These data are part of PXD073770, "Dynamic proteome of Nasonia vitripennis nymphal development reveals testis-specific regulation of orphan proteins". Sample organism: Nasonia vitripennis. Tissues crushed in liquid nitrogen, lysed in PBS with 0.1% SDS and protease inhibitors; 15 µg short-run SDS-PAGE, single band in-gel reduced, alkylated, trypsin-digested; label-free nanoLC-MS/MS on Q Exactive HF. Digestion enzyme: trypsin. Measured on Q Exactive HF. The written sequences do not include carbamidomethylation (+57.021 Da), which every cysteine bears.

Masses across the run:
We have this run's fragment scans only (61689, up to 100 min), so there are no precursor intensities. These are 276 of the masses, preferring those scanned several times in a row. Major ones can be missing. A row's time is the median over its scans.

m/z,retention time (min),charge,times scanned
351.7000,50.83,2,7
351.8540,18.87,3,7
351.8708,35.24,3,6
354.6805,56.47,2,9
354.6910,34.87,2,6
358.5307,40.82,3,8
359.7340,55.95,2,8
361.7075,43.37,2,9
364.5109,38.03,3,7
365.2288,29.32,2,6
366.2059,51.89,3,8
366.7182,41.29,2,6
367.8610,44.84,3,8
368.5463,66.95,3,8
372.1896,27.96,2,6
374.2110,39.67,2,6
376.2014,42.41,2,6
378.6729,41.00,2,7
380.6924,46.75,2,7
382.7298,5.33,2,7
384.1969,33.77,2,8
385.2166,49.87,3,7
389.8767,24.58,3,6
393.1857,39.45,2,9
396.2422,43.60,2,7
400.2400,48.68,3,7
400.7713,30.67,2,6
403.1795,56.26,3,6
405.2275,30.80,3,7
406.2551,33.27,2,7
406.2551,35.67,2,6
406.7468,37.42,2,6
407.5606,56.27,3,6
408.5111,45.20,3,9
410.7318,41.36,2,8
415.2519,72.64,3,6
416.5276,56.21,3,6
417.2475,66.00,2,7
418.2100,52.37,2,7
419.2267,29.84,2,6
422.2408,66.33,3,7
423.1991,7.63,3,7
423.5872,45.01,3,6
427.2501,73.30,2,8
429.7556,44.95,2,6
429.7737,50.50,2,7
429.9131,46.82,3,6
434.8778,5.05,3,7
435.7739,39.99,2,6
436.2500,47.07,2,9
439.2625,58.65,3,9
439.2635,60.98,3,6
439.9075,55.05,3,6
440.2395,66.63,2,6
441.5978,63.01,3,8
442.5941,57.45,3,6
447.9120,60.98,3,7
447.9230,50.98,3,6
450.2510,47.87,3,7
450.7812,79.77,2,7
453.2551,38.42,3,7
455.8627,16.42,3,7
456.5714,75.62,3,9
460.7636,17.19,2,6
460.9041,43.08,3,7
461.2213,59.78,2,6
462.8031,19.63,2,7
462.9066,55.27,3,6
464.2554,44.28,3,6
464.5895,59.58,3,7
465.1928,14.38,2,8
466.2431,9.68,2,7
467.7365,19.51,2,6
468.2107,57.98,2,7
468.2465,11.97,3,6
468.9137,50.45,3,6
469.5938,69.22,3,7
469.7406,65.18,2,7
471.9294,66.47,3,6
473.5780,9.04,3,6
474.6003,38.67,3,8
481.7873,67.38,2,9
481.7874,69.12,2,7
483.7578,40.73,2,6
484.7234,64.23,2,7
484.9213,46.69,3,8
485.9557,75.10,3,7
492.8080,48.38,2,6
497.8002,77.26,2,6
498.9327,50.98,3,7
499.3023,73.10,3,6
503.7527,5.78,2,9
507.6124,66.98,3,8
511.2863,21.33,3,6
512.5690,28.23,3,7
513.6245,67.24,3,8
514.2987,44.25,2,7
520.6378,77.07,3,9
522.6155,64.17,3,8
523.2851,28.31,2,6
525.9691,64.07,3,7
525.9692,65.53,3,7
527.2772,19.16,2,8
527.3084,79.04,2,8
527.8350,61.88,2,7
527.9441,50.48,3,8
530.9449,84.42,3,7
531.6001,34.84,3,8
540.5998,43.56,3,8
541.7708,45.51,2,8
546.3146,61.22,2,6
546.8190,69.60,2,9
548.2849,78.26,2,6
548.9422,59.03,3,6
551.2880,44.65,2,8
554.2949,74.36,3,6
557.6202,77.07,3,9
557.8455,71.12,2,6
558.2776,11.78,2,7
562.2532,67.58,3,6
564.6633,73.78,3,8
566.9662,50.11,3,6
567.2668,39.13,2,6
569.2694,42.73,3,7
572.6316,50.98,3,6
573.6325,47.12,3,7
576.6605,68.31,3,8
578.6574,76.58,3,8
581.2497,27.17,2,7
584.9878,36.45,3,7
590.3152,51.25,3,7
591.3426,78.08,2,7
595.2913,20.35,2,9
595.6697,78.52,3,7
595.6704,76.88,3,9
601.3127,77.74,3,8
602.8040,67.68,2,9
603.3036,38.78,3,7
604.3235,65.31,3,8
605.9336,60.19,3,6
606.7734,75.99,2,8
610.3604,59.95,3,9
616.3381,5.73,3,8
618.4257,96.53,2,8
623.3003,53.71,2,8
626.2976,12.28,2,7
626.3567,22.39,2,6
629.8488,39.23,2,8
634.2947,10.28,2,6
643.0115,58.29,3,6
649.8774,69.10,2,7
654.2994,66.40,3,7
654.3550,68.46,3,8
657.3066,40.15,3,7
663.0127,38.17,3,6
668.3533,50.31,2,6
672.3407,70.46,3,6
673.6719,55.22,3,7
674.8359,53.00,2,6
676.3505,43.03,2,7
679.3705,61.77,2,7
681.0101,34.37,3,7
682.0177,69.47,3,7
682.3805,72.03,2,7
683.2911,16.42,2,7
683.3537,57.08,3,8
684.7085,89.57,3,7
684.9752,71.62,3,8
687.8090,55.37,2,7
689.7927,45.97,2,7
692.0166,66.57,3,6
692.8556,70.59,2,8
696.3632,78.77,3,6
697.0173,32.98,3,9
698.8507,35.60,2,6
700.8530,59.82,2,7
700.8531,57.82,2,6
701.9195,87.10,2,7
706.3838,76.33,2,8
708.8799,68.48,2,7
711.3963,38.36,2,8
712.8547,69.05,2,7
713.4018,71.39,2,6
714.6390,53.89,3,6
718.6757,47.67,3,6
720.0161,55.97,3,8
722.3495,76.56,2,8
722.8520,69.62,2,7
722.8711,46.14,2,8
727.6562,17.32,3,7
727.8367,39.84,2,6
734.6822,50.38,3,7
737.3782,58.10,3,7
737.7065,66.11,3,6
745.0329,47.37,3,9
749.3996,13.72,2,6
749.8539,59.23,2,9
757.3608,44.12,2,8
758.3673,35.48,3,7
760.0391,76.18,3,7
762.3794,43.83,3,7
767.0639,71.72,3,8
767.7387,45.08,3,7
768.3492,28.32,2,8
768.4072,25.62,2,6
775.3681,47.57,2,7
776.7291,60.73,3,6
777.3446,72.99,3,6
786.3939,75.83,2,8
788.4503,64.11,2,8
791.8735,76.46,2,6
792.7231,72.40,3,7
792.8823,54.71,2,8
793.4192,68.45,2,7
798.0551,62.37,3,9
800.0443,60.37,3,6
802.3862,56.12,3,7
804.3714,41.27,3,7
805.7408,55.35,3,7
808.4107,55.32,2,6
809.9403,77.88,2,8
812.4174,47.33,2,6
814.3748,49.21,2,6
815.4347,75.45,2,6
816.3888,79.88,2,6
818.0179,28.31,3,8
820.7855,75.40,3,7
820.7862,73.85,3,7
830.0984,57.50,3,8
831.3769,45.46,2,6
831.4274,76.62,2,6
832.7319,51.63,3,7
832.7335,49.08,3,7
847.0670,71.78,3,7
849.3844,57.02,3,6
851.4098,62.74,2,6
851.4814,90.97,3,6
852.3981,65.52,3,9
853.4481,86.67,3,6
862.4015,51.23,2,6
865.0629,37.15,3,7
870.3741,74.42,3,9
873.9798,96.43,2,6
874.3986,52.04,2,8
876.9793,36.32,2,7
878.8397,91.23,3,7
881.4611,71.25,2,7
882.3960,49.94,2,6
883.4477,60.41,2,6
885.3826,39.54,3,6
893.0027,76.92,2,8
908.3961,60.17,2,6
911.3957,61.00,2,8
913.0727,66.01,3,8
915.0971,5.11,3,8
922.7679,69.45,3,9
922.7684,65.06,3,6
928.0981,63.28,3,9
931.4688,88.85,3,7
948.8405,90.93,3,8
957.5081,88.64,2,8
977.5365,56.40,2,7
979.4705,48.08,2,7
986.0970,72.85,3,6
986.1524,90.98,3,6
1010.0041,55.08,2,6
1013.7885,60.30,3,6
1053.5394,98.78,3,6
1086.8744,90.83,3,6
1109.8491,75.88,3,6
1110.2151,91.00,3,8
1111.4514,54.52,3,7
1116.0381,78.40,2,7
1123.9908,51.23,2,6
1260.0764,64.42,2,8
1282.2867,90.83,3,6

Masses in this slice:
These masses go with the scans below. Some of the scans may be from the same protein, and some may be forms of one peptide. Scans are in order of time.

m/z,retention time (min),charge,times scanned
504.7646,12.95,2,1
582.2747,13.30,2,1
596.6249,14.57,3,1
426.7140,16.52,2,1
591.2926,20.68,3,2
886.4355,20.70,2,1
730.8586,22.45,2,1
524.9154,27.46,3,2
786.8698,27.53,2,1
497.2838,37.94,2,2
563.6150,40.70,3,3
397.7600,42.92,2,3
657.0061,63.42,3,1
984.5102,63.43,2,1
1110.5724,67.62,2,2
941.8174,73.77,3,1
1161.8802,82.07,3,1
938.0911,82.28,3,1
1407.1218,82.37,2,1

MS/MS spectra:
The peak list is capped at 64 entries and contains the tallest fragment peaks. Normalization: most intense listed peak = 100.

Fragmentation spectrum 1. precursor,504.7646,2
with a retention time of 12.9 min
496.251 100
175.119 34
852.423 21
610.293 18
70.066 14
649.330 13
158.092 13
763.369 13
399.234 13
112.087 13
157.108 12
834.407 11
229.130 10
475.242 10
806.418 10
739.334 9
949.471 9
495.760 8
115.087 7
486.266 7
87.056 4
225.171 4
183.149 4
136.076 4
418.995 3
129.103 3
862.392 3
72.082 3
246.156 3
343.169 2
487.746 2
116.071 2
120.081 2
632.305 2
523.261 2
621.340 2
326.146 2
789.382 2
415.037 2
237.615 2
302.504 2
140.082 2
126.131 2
Assignment: RLESYNAR
Probability: 99%
Alternatives: none close
Peak labels: 87.056 Imm-N, 112.087 Imm-R-NH3, 136.076 Imm-Y, 157.108 y(1)-H2O, 158.092 y(1)-NH3, 175.119 y(1), 229.130 y(2)-NH3, 246.156 y(2), 343.169 y(3)-NH3, 399.234 b(3), 486.266 b(4), 495.760 precursor-H2O(2+), 496.251 precursor-NH3(2+), 523.261 y(4), 610.293 y(5), 632.305 b(5)-NH3, 649.330 b(5), 739.334 y(6), 763.369 b(6), 806.418 a(7), 834.407 b(7), 852.423 y(7)

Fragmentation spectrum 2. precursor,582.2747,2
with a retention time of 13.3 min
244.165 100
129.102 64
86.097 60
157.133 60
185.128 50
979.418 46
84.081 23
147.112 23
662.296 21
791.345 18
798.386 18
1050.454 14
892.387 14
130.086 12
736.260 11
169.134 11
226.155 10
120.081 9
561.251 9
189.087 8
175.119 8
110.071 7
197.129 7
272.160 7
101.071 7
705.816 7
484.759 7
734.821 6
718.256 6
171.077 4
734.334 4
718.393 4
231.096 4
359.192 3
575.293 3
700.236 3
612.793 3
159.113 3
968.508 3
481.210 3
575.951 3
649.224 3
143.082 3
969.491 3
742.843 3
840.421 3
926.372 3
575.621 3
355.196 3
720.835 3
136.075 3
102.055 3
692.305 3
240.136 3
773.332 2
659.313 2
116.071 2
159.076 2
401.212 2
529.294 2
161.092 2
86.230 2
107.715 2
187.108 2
Assignment: LASTETSDDPK
Probability: 99%
Alternatives: none close
Peak labels: 84.081 Imm-K-NH3, 86.097 Imm-L/I, 102.055 Imm-E, 129.102 y(1)-H2O, 130.086 y(1)-NH3, 147.112 y(1), 157.133 a(2), 159.076 internal-AS, 161.092 internal-ST-CO, 171.077 internal-ST-H2O, 185.128 b(2), 189.087 internal-ST, 226.155 y(2)-H2O, 231.096 internal-TE, 244.165 y(2), 272.160 b(3), 355.196 b(4)-H2O, 359.192 y(3), 481.210 y(9)-H2O(2+), 561.251 y(5), 662.296 y(6), 773.332 y(7)-H2O, 791.345 y(7), 892.387 y(8), 979.418 y(9), 1050.454 y(10)

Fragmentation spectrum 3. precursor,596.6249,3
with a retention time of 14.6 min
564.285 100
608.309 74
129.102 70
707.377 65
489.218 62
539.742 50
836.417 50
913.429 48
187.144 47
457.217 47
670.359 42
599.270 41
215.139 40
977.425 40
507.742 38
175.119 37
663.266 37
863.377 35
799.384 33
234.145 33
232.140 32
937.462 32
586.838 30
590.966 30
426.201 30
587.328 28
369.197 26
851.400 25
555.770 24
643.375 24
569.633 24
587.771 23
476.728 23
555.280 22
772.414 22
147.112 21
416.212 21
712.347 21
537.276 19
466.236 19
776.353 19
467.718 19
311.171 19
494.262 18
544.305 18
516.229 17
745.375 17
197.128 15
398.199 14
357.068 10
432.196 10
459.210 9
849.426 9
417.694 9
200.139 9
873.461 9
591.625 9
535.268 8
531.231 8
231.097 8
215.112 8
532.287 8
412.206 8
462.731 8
Assignment: AKEHAANETEVNM[Oxidation]ISK
Probability: 99%
Alternatives: none close
Peak labels: 129.102 y(1)-H2O, 147.112 y(1), 200.139 b(2), 234.145 y(2), 311.171 b(3)-H2O, 417.694 b(8)-NH3(2+), 426.201 b(8)(2+), 459.210 internal-ETEV, 466.236 b(4), 467.718 b(9)-H2O(2+), 476.728 b(9)(2+), 494.262 y(4), 537.276 b(5), 544.305 y(5)-CH4SO, 608.309 b(6), 643.375 y(6)-CH4SO, 707.377 y(6), 772.414 y(7)-CH4SO, 836.417 y(7), 851.400 b(8), 873.461 y(8)-CH4SO, 937.462 y(8)

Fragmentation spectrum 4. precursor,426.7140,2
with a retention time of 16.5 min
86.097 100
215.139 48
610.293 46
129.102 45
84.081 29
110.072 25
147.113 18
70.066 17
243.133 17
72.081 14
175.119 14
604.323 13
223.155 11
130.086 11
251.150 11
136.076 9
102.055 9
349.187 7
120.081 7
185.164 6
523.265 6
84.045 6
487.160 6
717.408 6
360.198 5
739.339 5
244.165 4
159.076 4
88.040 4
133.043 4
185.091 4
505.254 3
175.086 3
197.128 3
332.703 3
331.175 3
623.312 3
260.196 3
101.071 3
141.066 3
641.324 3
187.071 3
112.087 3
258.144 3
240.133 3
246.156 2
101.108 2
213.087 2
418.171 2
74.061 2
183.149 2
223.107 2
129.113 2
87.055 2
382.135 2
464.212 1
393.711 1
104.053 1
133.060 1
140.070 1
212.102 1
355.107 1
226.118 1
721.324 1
Compared with scan 1, this peptide measures about 156.10 Da lighter. Shared peaks include scan 1's y(1), y(2), y(4), y(5) and y(6). Shifted by that mass: that scan's b(3) to 243.133 (b(2) here).
Assignment: LESYNAR
Probability: 99%
Alternatives: none close
Peak labels: 84.045 Imm-E-H2O, 86.097 Imm-L/I, 87.055 Imm-N, 102.055 Imm-E, 112.087 Imm-R-NH3, 129.113 Imm-R, 136.076 Imm-Y, 175.119 y(1), 215.139 a(2), 243.133 b(2), 246.156 y(2), 360.198 y(3), 505.254 y(4)-H2O, 523.265 y(4), 610.293 y(5), 721.324 y(6)-H2O, 739.339 y(6)

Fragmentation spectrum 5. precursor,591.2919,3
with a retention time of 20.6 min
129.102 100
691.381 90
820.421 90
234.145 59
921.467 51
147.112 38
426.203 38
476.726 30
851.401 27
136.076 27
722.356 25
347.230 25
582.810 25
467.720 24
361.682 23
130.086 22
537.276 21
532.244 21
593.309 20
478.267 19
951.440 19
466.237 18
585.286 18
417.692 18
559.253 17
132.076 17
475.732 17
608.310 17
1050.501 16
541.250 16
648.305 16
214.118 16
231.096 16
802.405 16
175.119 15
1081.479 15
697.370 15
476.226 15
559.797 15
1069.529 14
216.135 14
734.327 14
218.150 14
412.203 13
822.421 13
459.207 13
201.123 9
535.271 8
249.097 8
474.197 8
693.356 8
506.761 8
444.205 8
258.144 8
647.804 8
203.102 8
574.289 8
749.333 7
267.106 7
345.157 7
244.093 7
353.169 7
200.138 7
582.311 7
Against scan 3, the neutral mass is about 16.00 Da lighter. Recurring here: that scan's b(4), b(5), b(6), b(8), b(8)(2+), b(9)(2+), y(1) and y(2). Shifted by that mass: scan 3's y(4) to 478.267, y(6) to 691.381, y(7) to 820.421, y(8) to 921.467.
Assignment: AKEHAANETEVNMISK
Probability: 99%
Alternatives: none close
Peak labels: 129.102 y(1)-H2O, 130.086 y(1)-NH3, 147.112 y(1), 200.138 b(2), 201.123 internal-IS, 203.102 internal-ET-CO, 214.118 internal-VN, 216.135 y(2)-H2O, 231.096 internal-ET, 234.145 y(2), 244.093 internal-NE, 249.097 internal-EH-H2O, 258.144 internal-KE, 267.106 internal-EH, 345.157 internal-VNM, 347.230 y(3), 353.169 b(7)-NH3(2+), 361.682 b(7)(2+), 417.692 b(8)-NH3(2+), 426.203 b(8)(2+), 444.205 internal-TEVN, 459.207 internal-ETEV, 466.237 b(4), 467.720 b(9)-H2O(2+), 474.197 internal-EVNM, 476.726 b(9)(2+), 478.267 y(4), 532.244 b(10)-H2O(2+), 537.276 b(5), 541.250 b(10)(2+), 585.286 precursor-H2O(3+), 608.310 b(6), 647.804 b(12)(2+), 691.381 y(6), 722.356 b(7), 802.405 y(7)-H2O, 820.421 y(7), 851.401 b(8), 921.467 y(8), 1050.501 y(9), 1081.479 b(10)

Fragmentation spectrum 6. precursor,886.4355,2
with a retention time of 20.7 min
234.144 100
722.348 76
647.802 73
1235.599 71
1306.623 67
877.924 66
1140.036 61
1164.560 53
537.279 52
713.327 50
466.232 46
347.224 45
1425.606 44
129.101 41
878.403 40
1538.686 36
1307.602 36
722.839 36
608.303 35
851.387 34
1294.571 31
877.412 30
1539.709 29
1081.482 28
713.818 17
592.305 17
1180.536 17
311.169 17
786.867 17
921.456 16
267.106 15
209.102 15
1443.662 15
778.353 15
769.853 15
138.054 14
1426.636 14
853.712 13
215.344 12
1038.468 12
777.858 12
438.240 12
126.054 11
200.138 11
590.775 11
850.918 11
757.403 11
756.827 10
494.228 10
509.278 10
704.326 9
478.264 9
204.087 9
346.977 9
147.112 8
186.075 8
The same neutral mass as scan 5, in a different charge state and at about the same time. Recurring here: scan 5's b(8), b(10), b(12)(2+), y(1), y(2), y(3), y(4) and y(8).
Assignment: AKEHAANETEVNMISK
Probability: 99%
Alternatives: none close
Peak labels: 129.101 y(1)-H2O, 147.112 y(1), 200.138 b(2), 209.102 internal-HA, 234.144 y(2), 267.106 internal-EH, 311.169 b(3)-H2O, 347.224 y(3), 438.240 a(4), 466.232 b(4), 478.264 y(4), 509.278 a(5), 537.279 b(5), 590.775 b(11)(2+), 592.305 y(5), 608.303 b(6), 647.802 b(12)(2+), 704.326 b(13)-H2O(2+), 713.327 b(13)(2+), 713.818 y(13)-NH3(2+), 722.348 b(7), 769.853 b(14)(2+), 777.858 y(14)-H2O(2+), 778.353 y(14)-NH3(2+), 786.867 y(14)(2+), 850.918 y(15)(2+), 851.387 b(8), 877.412 precursor-H2O(2+), 877.924 precursor-NH3(2+), 921.456 y(8), 1081.482 b(10), 1164.560 y(10), 1180.536 b(11), 1235.599 y(11), 1294.571 b(12), 1306.623 y(12), 1425.606 b(13), 1426.636 y(13)-NH3, 1443.662 y(13), 1538.686 b(14)

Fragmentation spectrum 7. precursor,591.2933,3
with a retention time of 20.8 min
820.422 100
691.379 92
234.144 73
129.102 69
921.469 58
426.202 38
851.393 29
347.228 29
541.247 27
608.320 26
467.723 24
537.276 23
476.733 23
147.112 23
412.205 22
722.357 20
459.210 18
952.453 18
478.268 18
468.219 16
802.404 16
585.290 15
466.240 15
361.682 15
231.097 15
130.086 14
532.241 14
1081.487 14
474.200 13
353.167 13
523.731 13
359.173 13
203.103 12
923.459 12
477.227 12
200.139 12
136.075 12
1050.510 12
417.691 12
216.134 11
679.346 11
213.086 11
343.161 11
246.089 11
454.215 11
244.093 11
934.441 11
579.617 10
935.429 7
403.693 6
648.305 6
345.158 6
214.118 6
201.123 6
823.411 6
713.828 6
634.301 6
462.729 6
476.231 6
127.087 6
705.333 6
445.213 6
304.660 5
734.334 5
Same neutral mass as scan 6, in a different charge state and at about the same time. Shared peaks include that scan's b(7), b(8), b(10), y(1), y(2), y(3), y(4) and y(8).
Assignment: AKEHAANETEVNMISK
Probability: 99%
Alternatives: none close
Peak labels: 129.102 y(1)-H2O, 130.086 y(1)-NH3, 147.112 y(1), 200.139 b(2), 201.123 internal-IS, 203.103 internal-ET-CO, 213.086 internal-ET-H2O, 214.118 internal-VN, 216.134 y(2)-H2O, 231.097 internal-ET, 234.144 y(2), 244.093 internal-NE, 246.089 internal-NM, 304.660 b(6)(2+), 343.161 internal-EVN, 345.158 internal-VNM, 347.228 y(3), 353.167 b(7)-NH3(2+), 359.173 internal-NMI, 361.682 b(7)(2+), 417.691 b(8)-NH3(2+), 426.202 b(8)(2+), 459.210 internal-ETEV, 466.240 b(4), 467.723 b(9)-H2O(2+), 474.200 internal-EVNM, 478.268 y(4), 532.241 b(10)-H2O(2+), 537.276 b(5), 541.247 b(10)(2+), 585.290 precursor-H2O(3+), 691.379 y(6), 705.333 b(7)-NH3, 713.828 y(13)-NH3(2+), 722.357 b(7), 802.404 y(7)-H2O, 820.422 y(7), 851.393 b(8), 921.469 y(8), 934.441 b(9)-H2O, 952.453 b(9), 1050.510 y(9), 1081.487 b(10)

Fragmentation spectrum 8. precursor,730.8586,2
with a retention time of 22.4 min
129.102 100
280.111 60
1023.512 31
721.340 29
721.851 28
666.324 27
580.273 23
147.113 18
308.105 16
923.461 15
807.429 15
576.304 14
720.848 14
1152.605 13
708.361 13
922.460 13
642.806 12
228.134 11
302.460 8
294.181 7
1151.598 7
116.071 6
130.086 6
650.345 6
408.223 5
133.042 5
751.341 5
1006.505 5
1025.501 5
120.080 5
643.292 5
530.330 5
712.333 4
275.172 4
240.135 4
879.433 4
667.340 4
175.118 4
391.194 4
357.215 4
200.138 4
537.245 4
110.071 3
Assignment: CFKTDVKGDNFK as its M+2 isotope
Probability: 99%
Alternatives: none close
Peak labels: 120.080 Imm-F, 129.102 y(1)-H2O, 130.086 y(1)-NH3, 133.042 a(1), 147.113 y(1), 280.111 a(2), 294.181 y(2), 308.105 b(2), 391.194 y(3)-NH3, 408.223 y(3), 537.245 b(4), 576.304 y(10)(2+), 580.273 y(5), 708.361 y(6), 720.848 precursor-H2O(2+), 721.340 precursor-NH3(2+), 751.341 b(6), 807.429 y(7), 879.433 b(7), 922.460 y(8), 923.461 y(8) 13C, 1023.512 y(9), 1151.598 y(10), 1152.605 y(10) 13C

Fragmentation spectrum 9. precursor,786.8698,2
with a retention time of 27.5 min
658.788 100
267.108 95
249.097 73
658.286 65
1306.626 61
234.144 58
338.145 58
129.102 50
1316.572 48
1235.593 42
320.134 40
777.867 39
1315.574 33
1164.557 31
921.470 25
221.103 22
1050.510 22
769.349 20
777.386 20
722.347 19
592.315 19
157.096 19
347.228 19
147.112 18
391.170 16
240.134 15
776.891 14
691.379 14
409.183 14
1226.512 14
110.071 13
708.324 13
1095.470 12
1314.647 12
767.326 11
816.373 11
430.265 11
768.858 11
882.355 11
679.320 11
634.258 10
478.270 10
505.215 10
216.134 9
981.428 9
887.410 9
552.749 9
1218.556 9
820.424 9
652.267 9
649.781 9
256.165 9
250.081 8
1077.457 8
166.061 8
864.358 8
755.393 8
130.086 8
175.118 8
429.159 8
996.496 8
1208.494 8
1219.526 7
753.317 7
Compared with scan 5, this peptide measures about 199.13 Da lighter. Recurring here: scan 5's y(1), y(2), y(3), y(4), y(6), y(7), y(8) and y(9). Shifted by that mass: that scan's b(4) to 267.108 (b(2) here), b(5) to 338.145 (b(3) here), b(6) to 409.183 (b(4) here), b(8) to 652.267 (b(6) here), b(10) to 882.355 (b(8) here).
Assignment: EHAANETEVNMISK
Probability: 99%
Alternatives: none close
Peak labels: 110.071 Imm-H, 129.102 y(1)-H2O, 130.086 y(1)-NH3, 147.112 y(1), 216.134 y(2)-H2O, 234.144 y(2), 249.097 b(2)-H2O, 267.108 b(2), 320.134 b(3)-H2O, 338.145 b(3), 347.228 y(3), 391.170 b(4)-H2O, 409.183 b(4), 478.270 y(4), 505.215 b(5)-H2O, 592.315 y(5), 634.258 b(6)-H2O, 652.267 b(6), 691.379 y(6), 722.347 y(13)(2+), 753.317 b(7), 777.867 precursor-H2O(2+), 820.424 y(7), 882.355 b(8), 921.470 y(8), 981.428 b(9), 1050.510 y(9), 1077.457 b(10)-H2O, 1095.470 b(10), 1164.557 y(10), 1208.494 b(11)-H2O, 1218.556 y(11)-NH3, 1226.512 b(11), 1235.593 y(11), 1306.626 y(12)

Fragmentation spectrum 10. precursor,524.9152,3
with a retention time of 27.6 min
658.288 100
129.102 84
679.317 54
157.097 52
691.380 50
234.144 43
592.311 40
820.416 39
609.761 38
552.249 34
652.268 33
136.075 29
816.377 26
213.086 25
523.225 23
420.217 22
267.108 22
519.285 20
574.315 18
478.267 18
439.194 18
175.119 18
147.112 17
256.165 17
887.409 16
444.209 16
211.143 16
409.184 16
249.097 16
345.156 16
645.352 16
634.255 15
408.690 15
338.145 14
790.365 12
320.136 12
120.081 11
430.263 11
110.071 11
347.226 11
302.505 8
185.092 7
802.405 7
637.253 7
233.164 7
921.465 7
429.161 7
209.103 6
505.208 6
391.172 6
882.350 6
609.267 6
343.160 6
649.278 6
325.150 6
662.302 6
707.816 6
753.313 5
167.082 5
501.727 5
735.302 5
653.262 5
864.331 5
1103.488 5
Same neutral mass as scan 9, at another charge and at about the same time. The peaks in common include that scan's y(1), y(2), y(3), y(4), y(5), y(6), y(7) and y(8).
Assignment: EHAANETEVNMISK
Probability: 99%
Alternatives: none close
Peak labels: 110.071 Imm-H, 129.102 y(1)-H2O, 147.112 y(1), 234.144 y(2), 249.097 b(2)-H2O, 267.108 b(2), 320.136 b(3)-H2O, 325.150 internal-EVN-H2O, 338.145 b(3), 343.160 internal-EVN, 345.156 internal-VNM, 347.226 y(3), 391.172 b(4)-H2O, 409.184 b(4), 444.209 internal-TEVN, 478.267 y(4), 505.208 b(5)-H2O, 523.225 b(5), 592.311 y(5), 634.255 b(6)-H2O, 652.268 b(6), 691.380 y(6), 735.302 b(7)-H2O, 753.313 b(7), 802.405 y(7)-H2O, 820.416 y(7), 882.350 b(8), 921.465 y(8)

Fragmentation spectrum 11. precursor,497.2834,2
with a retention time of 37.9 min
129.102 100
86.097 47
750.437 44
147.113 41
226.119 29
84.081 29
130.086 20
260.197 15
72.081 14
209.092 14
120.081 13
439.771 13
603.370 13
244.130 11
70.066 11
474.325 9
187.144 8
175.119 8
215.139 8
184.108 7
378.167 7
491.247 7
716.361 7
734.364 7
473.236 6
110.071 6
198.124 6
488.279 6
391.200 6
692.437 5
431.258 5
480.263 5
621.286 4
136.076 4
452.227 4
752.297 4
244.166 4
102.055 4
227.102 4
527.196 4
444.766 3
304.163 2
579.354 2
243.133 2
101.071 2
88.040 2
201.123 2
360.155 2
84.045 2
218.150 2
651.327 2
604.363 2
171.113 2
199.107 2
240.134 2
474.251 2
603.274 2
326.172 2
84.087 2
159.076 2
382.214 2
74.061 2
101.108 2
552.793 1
Assignment: DKFETIIK
Probability: 99%
Alternatives: none close
Peak labels: 74.061 Imm-T, 84.045 Imm-E-H2O, 84.081 Imm-K-NH3, 86.097 Imm-L/I, 88.040 a(1), 101.108 Imm-K, 102.055 Imm-E, 120.081 Imm-F, 129.102 y(1)-H2O, 130.086 y(1)-NH3, 147.113 y(1), 187.144 internal-TI-CO, 215.139 internal-TI, 226.119 b(2)-H2O, 227.102 b(2)-NH3, 244.130 b(2), 260.197 y(2), 360.155 internal-FET-H2O, 378.167 internal-FET, 391.200 b(3), 431.258 y(7)-NH3(2+), 439.771 y(7)(2+), 474.325 y(4), 488.279 precursor-H2O(2+), 491.247 internal-FETI, 603.274 b(5)-H2O, 603.370 y(5), 621.286 b(5), 716.361 b(6)-H2O, 734.364 b(6), 750.437 y(6)

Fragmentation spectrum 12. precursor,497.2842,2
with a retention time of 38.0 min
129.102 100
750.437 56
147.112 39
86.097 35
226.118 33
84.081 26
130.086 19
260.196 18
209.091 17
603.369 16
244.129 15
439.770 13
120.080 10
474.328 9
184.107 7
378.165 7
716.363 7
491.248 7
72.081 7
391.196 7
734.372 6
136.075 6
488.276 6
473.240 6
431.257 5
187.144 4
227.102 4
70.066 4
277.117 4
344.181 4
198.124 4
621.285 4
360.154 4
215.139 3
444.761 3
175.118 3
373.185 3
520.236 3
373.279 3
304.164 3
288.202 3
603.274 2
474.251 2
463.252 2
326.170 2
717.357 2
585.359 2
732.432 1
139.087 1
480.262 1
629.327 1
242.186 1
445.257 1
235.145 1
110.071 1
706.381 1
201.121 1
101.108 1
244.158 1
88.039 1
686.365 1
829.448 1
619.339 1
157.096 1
The same precursor as scan 11 and at about the same time. Shared peaks include that scan's b(5), b(6), y(1), y(2), y(4), y(5), y(6) and y(7)(2+).
Assignment: DKFETIIK
Probability: 99%
Alternatives: none close
Peak labels: 84.081 Imm-K-NH3, 86.097 Imm-L/I, 88.039 a(1), 101.108 Imm-K, 120.080 Imm-F, 129.102 y(1)-H2O, 130.086 y(1)-NH3, 147.112 y(1), 187.144 internal-TI-CO, 215.139 internal-TI, 226.118 b(2)-H2O, 227.102 b(2)-NH3, 242.186 y(2)-H2O, 244.129 b(2), 260.196 y(2), 277.117 internal-FE, 326.170 internal-ETI-H2O, 344.181 internal-ETI, 360.154 internal-FET-H2O, 373.185 b(3)-H2O, 373.279 y(3), 378.165 internal-FET, 391.196 b(3), 431.257 y(7)-NH3(2+), 439.770 y(7)(2+), 474.328 y(4), 488.276 precursor-H2O(2+), 491.248 internal-FETI, 520.236 b(4), 585.359 y(5)-H2O, 603.274 b(5)-H2O, 603.369 y(5), 621.285 b(5), 716.363 b(6)-H2O, 732.432 y(6)-H2O, 734.372 b(6), 750.437 y(6), 829.448 b(7)-H2O

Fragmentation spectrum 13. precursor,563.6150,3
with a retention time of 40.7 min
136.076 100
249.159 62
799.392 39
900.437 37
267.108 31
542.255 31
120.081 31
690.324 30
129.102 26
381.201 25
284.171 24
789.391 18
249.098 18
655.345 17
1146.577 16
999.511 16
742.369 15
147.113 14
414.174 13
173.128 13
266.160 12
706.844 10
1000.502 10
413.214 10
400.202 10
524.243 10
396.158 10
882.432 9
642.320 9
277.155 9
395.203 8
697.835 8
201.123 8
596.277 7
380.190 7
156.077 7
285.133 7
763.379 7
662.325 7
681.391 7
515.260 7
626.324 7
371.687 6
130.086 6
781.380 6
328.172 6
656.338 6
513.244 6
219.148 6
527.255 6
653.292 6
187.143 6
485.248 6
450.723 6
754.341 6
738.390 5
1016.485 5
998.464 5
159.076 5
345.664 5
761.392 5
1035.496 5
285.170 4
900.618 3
Assignment: YIEHFVTGSLEEHK
Probability: 99%
Alternatives: none close
Peak labels: 120.081 Imm-F, 129.102 y(1)-H2O, 130.086 y(1)-NH3, 136.076 Imm-Y, 147.113 y(1), 159.076 internal-TG, 173.128 internal-VT-CO, 201.123 internal-VT, 249.098 internal-EH-H2O, 249.159 a(2), 266.160 y(2)-H2O, 267.108 internal-EH, 277.155 b(2), 284.171 y(2), 285.133 internal-HF, 328.172 y(5)(2+), 345.664 b(5)(2+), 371.687 y(6)(2+), 380.190 internal-IEH, 395.203 b(6)(2+), 400.202 y(7)(2+), 413.214 y(3), 414.174 internal-EHF, 450.723 y(8)(2+), 485.248 internal-HFVT, 513.244 internal-EHFV, 524.243 y(4)-H2O, 542.255 y(4), 642.320 y(11)(2+), 655.345 y(5), 662.325 a(5), 690.324 b(5), 697.835 y(12)-H2O(2+), 706.844 y(12)(2+), 742.369 y(6), 761.392 a(6), 763.379 y(13)(2+), 781.380 y(7)-H2O, 789.391 b(6), 799.392 y(7), 882.432 y(8)-H2O, 900.437 y(8), 999.511 y(9), 1016.485 b(9)-H2O, 1146.577 y(10)

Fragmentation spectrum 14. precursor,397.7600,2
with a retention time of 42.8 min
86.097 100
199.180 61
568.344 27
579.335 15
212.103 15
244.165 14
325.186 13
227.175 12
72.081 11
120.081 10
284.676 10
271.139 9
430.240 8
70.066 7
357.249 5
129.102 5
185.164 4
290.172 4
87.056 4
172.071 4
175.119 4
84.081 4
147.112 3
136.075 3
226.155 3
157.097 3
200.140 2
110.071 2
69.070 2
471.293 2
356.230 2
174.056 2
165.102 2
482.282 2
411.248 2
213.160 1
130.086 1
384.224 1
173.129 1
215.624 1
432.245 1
Assignment: IIPNLPK
Probability: 85%
Alternatives: none close
Peak labels: 70.066 Imm-P, 84.081 Imm-K-NH3, 86.097 Imm-L/I, 87.056 Imm-N, 129.102 y(1)-H2O, 130.086 y(1)-NH3, 147.112 y(1), 199.180 a(2), 212.103 internal-PN, 226.155 y(2)-H2O, 227.175 b(2), 244.165 y(2), 284.676 y(5)(2+), 325.186 internal-IPN, 357.249 y(3), 471.293 y(4), 568.344 y(5)

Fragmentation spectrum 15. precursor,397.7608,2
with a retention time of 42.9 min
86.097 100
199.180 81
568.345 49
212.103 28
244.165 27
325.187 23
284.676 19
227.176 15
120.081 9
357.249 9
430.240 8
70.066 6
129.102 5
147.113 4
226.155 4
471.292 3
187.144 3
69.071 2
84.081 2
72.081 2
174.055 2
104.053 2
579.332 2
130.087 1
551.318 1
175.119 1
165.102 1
Same precursor as scan 14 and at about the same time. Recurring here: scan 14's b(2), y(1), y(2), y(3), y(4), y(5) and y(5)(2+).
Assignment: IIPNLPK
Probability: 90%
Alternatives: none close
Peak labels: 70.066 Imm-P, 84.081 Imm-K-NH3, 86.097 Imm-L/I, 129.102 y(1)-H2O, 130.087 y(1)-NH3, 147.113 y(1), 199.180 a(2), 212.103 internal-PN, 226.155 y(2)-H2O, 227.176 b(2), 244.165 y(2), 284.676 y(5)(2+), 325.187 internal-IPN, 357.249 y(3), 471.292 y(4), 551.318 y(5)-NH3, 568.345 y(5)

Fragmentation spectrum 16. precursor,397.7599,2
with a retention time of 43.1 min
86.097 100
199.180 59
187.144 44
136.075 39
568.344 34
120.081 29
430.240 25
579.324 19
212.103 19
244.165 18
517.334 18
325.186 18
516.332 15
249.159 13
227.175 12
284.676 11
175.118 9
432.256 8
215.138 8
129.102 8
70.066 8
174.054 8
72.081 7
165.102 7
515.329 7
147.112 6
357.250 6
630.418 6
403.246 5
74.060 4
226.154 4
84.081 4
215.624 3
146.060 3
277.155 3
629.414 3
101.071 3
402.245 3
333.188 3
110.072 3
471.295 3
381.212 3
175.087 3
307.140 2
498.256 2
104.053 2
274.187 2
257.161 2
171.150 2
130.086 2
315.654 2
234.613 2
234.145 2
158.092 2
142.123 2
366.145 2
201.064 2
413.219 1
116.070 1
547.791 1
Same precursor as scan 14 and at about the same time. Recurring here: scan 14's b(2), y(1), y(2), y(3), y(4), y(5) and y(5)(2+).
Assignment: IIPNLPK
Probability: 80%
Alternatives: none close
Peak labels: 70.066 Imm-P, 84.081 Imm-K-NH3, 86.097 Imm-L/I, 129.102 y(1)-H2O, 130.086 y(1)-NH3, 147.112 y(1), 199.180 a(2), 212.103 internal-PN, 226.154 y(2)-H2O, 227.175 b(2), 244.165 y(2), 284.676 y(5)(2+), 325.186 internal-IPN, 357.250 y(3), 471.295 y(4), 568.344 y(5)

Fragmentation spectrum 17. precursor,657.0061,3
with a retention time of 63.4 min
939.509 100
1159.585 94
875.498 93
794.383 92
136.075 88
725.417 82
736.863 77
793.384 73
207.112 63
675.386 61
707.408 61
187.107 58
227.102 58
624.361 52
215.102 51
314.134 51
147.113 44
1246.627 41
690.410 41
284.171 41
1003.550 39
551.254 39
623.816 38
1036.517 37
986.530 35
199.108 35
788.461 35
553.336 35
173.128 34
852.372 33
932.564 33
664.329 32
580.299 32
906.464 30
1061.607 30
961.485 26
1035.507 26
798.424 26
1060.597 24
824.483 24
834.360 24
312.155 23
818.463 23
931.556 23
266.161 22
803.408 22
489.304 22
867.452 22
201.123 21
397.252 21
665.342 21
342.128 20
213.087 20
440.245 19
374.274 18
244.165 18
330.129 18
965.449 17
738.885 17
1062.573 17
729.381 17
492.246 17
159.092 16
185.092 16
Assignment: AYKEDASSLQSLWDKVK as its M+1 isotope
Probability: 99%
Alternatives: none close
Peak labels: 136.075 Imm-Y, 147.113 y(1), 159.092 Imm-W, 207.112 a(2), 374.274 y(3), 489.304 y(4), 492.246 b(4), 675.386 y(5), 738.885 y(13)(2+), 788.461 y(6), 803.408 y(14)(2+), 834.360 b(8)-H2O, 852.372 b(8), 867.452 y(15)(2+), 875.498 y(7), 965.449 b(9), 986.530 y(8)-NH3, 1003.550 y(8)

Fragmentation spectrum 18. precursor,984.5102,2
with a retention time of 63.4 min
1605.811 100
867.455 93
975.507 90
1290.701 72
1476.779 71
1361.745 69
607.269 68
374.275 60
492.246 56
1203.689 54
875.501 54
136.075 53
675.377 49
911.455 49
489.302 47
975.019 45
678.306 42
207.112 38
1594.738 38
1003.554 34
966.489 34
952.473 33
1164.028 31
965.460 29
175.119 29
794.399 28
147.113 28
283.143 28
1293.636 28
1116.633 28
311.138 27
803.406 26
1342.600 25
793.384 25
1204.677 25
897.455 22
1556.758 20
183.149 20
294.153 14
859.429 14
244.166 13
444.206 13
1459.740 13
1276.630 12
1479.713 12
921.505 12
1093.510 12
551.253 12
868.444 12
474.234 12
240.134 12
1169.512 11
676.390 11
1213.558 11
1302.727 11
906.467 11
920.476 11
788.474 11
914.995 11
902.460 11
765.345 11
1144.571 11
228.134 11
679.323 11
Assignment: AYKEDASSLQSLWDKVK
Probability: 99%
Alternatives: none close
Peak labels: 136.075 Imm-Y, 147.113 y(1), 207.112 a(2), 374.275 y(3), 444.206 internal-KEDA, 474.234 b(4)-H2O, 489.302 y(4), 492.246 b(4), 607.269 b(5), 675.377 y(5), 678.306 b(6), 765.345 b(7), 788.474 y(6), 794.399 y(14)-H2O(2+), 803.406 y(14)(2+), 867.455 y(15)(2+), 875.501 y(7), 902.460 b(16)-H2O(2+), 911.455 b(16)(2+), 965.460 b(9), 975.507 precursor-H2O(2+), 1003.554 y(8), 1093.510 b(10), 1116.633 y(9), 1203.689 y(10), 1276.630 b(12)-NH3, 1290.701 y(11), 1293.636 b(12), 1361.745 y(12), 1459.740 y(13)-NH3, 1476.779 y(13), 1479.713 b(13), 1594.738 b(14), 1605.811 y(14)

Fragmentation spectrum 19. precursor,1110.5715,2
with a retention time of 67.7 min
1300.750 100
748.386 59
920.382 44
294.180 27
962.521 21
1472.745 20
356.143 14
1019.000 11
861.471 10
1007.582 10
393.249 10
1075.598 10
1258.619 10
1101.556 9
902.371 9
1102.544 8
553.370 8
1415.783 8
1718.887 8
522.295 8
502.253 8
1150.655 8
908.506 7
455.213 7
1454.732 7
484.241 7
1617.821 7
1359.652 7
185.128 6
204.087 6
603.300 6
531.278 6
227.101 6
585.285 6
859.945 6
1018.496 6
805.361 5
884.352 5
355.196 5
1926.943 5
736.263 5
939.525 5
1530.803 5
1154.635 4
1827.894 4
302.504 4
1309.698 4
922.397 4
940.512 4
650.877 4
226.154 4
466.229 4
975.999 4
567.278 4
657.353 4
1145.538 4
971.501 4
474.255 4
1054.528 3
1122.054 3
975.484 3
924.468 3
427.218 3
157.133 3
Against scan 2, the neutral mass is about 1056.59 Da heavier. Shared peaks include scan 2's b(2). Shifted by that mass: that scan's y(2) to 1300.750 (y(11) here), y(3) to 1415.783 (y(12) here), y(5) to 1617.821 (y(14) here), y(6) to 1718.887 (y(15) here).
Assignment: LASTETSDDPKITLPEEVFK
Probability: 99%
Alternatives: none close
Peak labels: 157.133 a(2), 185.128 b(2), 226.154 internal-PK, 227.101 internal-PE, 294.180 y(2), 355.196 b(4)-H2O, 356.143 internal-PEE, 393.249 y(3), 455.213 internal-PEEV, 474.255 a(5), 484.241 b(5)-H2O, 502.253 b(5), 522.295 y(4), 553.370 internal-PKITL, 585.285 b(6)-H2O, 603.300 b(6), 650.877 y(11)(2+), 748.386 y(6), 805.361 b(8), 859.945 y(15)(2+), 861.471 y(7), 902.371 b(9)-H2O, 920.382 b(9), 924.468 y(16)(2+), 962.521 y(8), 1018.496 y(18)(2+), 1019.000 y(18)(2+) 13C, 1075.598 y(9), 1101.556 precursor-H2O(2+), 1145.538 b(11), 1258.619 b(12), 1300.750 y(11), 1359.652 b(13), 1415.783 y(12), 1454.732 b(14)-H2O, 1472.745 b(14), 1530.803 y(13), 1617.821 y(14), 1718.887 y(15), 1827.894 b(17), 1926.943 b(18)

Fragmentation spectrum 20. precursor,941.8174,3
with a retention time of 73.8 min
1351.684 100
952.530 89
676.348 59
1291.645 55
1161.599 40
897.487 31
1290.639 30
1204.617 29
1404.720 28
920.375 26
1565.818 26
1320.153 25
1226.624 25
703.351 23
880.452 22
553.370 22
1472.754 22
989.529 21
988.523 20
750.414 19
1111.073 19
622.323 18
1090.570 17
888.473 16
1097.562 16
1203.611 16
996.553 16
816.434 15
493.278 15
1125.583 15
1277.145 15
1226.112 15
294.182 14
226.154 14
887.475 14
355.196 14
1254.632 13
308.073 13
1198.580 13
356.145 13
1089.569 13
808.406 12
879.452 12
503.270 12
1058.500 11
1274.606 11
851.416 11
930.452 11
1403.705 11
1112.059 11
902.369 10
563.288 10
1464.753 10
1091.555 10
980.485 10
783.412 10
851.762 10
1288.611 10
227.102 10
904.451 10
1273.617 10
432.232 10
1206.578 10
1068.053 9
Against scan 19, the neutral mass is about 603.30 Da heavier. Recurring here: scan 19's b(9), b(14) and y(2). Shifted by that mass: that scan's y(3) to 996.553 (y(8) here), y(4) to 1125.583 (y(9) here), y(6) to 1351.684 (y(11) here), y(7) to 1464.753 (y(12) here), y(8) to 1565.818 (y(13) here).
Assignment: LASTETSDDPKITLPEEVFKEAQFK
Probability: 99%
Alternatives: none close
Peak labels: 226.154 internal-PK, 227.102 internal-PE, 294.182 y(2), 355.196 b(4)-H2O, 356.145 internal-PEE, 493.278 y(4), 553.370 internal-PKITL, 622.323 y(5), 676.348 y(11)(2+), 750.414 y(6), 783.412 y(13)(2+), 880.452 y(7)-NH3, 897.487 y(7), 902.369 b(9)-H2O, 920.375 b(9), 952.530 y(16)(2+), 996.553 y(8), 1111.073 y(19)(2+), 1125.583 y(9), 1161.599 y(20)(2+), 1226.112 y(21)(2+), 1226.624 y(21)(2+) 13C, 1254.632 y(10), 1320.153 y(23)(2+), 1351.684 y(11), 1464.753 y(12), 1472.754 b(14), 1565.818 y(13)
Another precursor seems to contribute: AVCM[Oxidation]LSNTTAIAEAWAR (2+), giving 432.232 y(3), 503.270 y(4), 703.351 y(6), 816.434 y(7), 887.475 y(8), 988.523 y(9), 1089.569 y(10), 1203.611 y(11), 1290.639 y(12)

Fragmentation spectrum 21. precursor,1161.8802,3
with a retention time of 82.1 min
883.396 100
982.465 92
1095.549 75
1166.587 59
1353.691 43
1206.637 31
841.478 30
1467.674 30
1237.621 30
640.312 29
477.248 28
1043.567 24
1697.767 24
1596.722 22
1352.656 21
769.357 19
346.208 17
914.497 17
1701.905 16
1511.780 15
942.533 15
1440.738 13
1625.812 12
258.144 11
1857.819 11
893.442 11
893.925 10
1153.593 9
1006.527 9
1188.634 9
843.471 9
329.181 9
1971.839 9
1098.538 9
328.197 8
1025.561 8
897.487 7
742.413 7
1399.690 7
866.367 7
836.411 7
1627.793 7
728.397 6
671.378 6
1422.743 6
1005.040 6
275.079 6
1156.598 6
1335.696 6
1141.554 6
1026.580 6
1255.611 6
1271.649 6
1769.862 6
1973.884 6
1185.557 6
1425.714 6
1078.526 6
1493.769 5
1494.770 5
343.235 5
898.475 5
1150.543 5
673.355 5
Assignment: SLGLGDKGITTYFSANCTEDDAALVNEYMQAK as its M+1 isotope
Probability: 99%
Alternatives: none close
Peak labels: 258.144 b(3), 275.079 internal-NC, 328.197 y(3)-H2O, 329.181 y(3)-NH3, 346.208 y(3), 477.248 y(4), 640.312 y(5), 671.378 b(7), 728.397 b(8), 769.357 y(6), 841.478 b(9), 866.367 y(7)-NH3, 883.396 y(7), 942.533 b(10), 982.465 y(8), 1025.561 b(11)-H2O, 1043.567 b(11), 1078.526 y(9)-NH3, 1095.549 y(9), 1166.587 y(10), 1188.634 b(12)-H2O, 1206.637 b(12), 1237.621 y(11), 1335.696 b(13)-H2O, 1352.656 y(12), 1353.691 b(13), 1422.743 b(14)-H2O, 1440.738 b(14), 1467.674 y(13), 1493.769 b(15)-H2O, 1494.770 b(15)-H2O 13C, 1511.780 b(15), 1596.722 y(14), 1625.812 b(16), 1697.767 y(15), 1857.819 y(16), 1971.839 y(17)

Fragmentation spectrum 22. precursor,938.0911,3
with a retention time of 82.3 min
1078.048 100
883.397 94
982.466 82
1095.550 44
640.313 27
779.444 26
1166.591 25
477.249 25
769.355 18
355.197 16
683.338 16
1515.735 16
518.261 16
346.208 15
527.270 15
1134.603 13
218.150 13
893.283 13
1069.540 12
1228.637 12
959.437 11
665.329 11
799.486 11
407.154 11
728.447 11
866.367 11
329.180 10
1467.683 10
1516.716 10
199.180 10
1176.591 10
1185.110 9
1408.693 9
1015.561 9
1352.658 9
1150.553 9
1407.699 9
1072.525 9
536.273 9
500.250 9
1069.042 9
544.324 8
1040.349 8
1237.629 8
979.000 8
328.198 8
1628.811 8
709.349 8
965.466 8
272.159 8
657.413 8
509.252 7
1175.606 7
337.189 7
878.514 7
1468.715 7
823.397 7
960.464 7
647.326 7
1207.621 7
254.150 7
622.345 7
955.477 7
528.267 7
Assignment: GITTYFSANCTEDDAALVNEYMQAK
Probability: 99%
Alternatives: none close
Peak labels: 218.150 y(2), 254.150 b(3)-H2O, 272.159 b(3), 328.198 y(3)-H2O, 329.180 y(3)-NH3, 346.208 y(3), 355.197 b(4)-H2O, 407.154 internal-NEY, 477.249 y(4), 518.261 b(5)-H2O, 536.273 b(5), 640.313 y(5), 665.329 b(6)-H2O, 683.338 b(6), 769.355 y(6), 823.397 b(8)-H2O, 866.367 y(7)-NH3, 883.397 y(7), 982.466 y(8), 1095.550 y(9), 1166.591 y(10), 1237.629 y(11), 1352.658 y(12), 1467.683 y(13)
Another precursor seems to contribute: LGWSTIPTSLQLGEEKLSYGFEGTAK (3+), giving 709.349 y(7), 1072.525 y(10), 1515.735 y(14), 1628.811 y(15)

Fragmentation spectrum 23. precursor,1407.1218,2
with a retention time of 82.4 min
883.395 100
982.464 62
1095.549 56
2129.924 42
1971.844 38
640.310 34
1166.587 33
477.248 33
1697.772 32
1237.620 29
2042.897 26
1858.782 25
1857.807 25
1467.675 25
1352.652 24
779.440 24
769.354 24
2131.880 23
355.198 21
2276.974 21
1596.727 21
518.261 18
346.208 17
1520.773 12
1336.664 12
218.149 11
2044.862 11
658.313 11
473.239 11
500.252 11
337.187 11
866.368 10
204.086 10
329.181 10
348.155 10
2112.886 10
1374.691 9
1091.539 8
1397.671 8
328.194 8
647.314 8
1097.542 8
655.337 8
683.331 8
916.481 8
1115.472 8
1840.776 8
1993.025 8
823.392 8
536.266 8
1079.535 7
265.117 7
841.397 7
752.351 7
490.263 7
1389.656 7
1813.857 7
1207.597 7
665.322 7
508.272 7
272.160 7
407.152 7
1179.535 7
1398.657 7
Assignment: GITTYFSANCTEDDAALVNEYMQAK as its M+1 isotope
Probability: 99%
Alternatives: none close
Peak labels: 218.149 y(2), 265.117 internal-TY, 272.160 b(3), 328.194 y(3)-H2O, 329.181 y(3)-NH3, 346.208 y(3), 355.198 b(4)-H2O, 407.152 internal-NEY, 477.248 y(4), 508.272 a(5), 518.261 b(5)-H2O, 536.266 b(5), 640.310 y(5), 665.322 b(6)-H2O, 683.331 b(6), 752.351 b(7)-H2O, 769.354 y(6), 823.392 b(8)-H2O, 841.397 b(8), 866.368 y(7)-NH3, 883.395 y(7), 982.464 y(8), 1095.549 y(9), 1115.472 b(10), 1166.587 y(10), 1237.620 y(11), 1352.652 y(12), 1467.675 y(13), 1596.727 y(14), 1697.772 y(15), 1840.776 y(16)-NH3, 1857.807 y(16), 1971.844 y(17), 2042.897 y(18), 2112.886 y(19)-NH3, 2129.924 y(19), 2276.974 y(20)

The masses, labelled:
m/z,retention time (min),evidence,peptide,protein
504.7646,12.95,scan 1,RLESYNAR,Dipeptidyl peptidase 3 (A0A7M7H393)
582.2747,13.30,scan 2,LASTETSDDPK,Dipeptidyl peptidase 3 (A0A7M7H393)
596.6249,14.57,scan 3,AKEHAANETEVNM[Oxidation]ISK,Dipeptidyl peptidase 3 (A0A7M7H393)
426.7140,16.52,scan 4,LESYNAR,Dipeptidyl peptidase 3 (A0A7M7H393)
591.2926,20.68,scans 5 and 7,AKEHAANETEVNMISK,Dipeptidyl peptidase 3 (A0A7M7H393)
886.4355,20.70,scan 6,AKEHAANETEVNMISK,Dipeptidyl peptidase 3 (A0A7M7H393)
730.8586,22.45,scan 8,CFKTDVKGDNFK as its M+2 isotope,Dipeptidyl peptidase 3 (A0A7M7H393)
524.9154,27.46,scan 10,EHAANETEVNMISK,Dipeptidyl peptidase 3 (A0A7M7H393)
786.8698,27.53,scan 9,EHAANETEVNMISK,Dipeptidyl peptidase 3 (A0A7M7H393)
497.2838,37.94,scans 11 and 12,DKFETIIK,Dipeptidyl peptidase 3 (A0A7M7H393)
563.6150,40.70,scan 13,YIEHFVTGSLEEHK,Dipeptidyl peptidase 3 (A0A7M7H393)
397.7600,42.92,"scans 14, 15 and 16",IIPNLPK,Dipeptidyl peptidase 3 (A0A7M7H393)
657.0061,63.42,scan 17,AYKEDASSLQSLWDKVK as its M+1 isotope,Dipeptidyl peptidase 3 (A0A7M7H393)
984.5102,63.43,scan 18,AYKEDASSLQSLWDKVK,Dipeptidyl peptidase 3 (A0A7M7H393)
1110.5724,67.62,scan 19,LASTETSDDPKITLPEEVFK,Dipeptidyl peptidase 3 (A0A7M7H393)
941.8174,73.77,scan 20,LASTETSDDPKITLPEEVFKEAQFK,Dipeptidyl peptidase 3 (A0A7M7H393)
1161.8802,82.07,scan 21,SLGLGDKGITTYFSANCTEDDAALVNEYMQAK as its M+1 isotope,Dipeptidyl peptidase 3 (A0A7M7H393)
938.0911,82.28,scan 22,GITTYFSANCTEDDAALVNEYMQAK,Dipeptidyl peptidase 3 (A0A7M7H393)
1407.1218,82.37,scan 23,GITTYFSANCTEDDAALVNEYMQAK as its M+1 isotope,Dipeptidyl peptidase 3 (A0A7M7H393)

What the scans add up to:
- Scans 1, 2, 3, 4, 5, 6, 7, 8, 9, 10, 11, 12, 13, 14, 15, 17, 18, 19, 20, 21, 22 and 23: 14 peptides of Dipeptidyl peptidase 3 (100117644, A0A7M7H393). These scans cover residues 170-184, 188-204, 216-267, 274-298 and 318-347 of its 781 residues. Scan 16 may belong here too.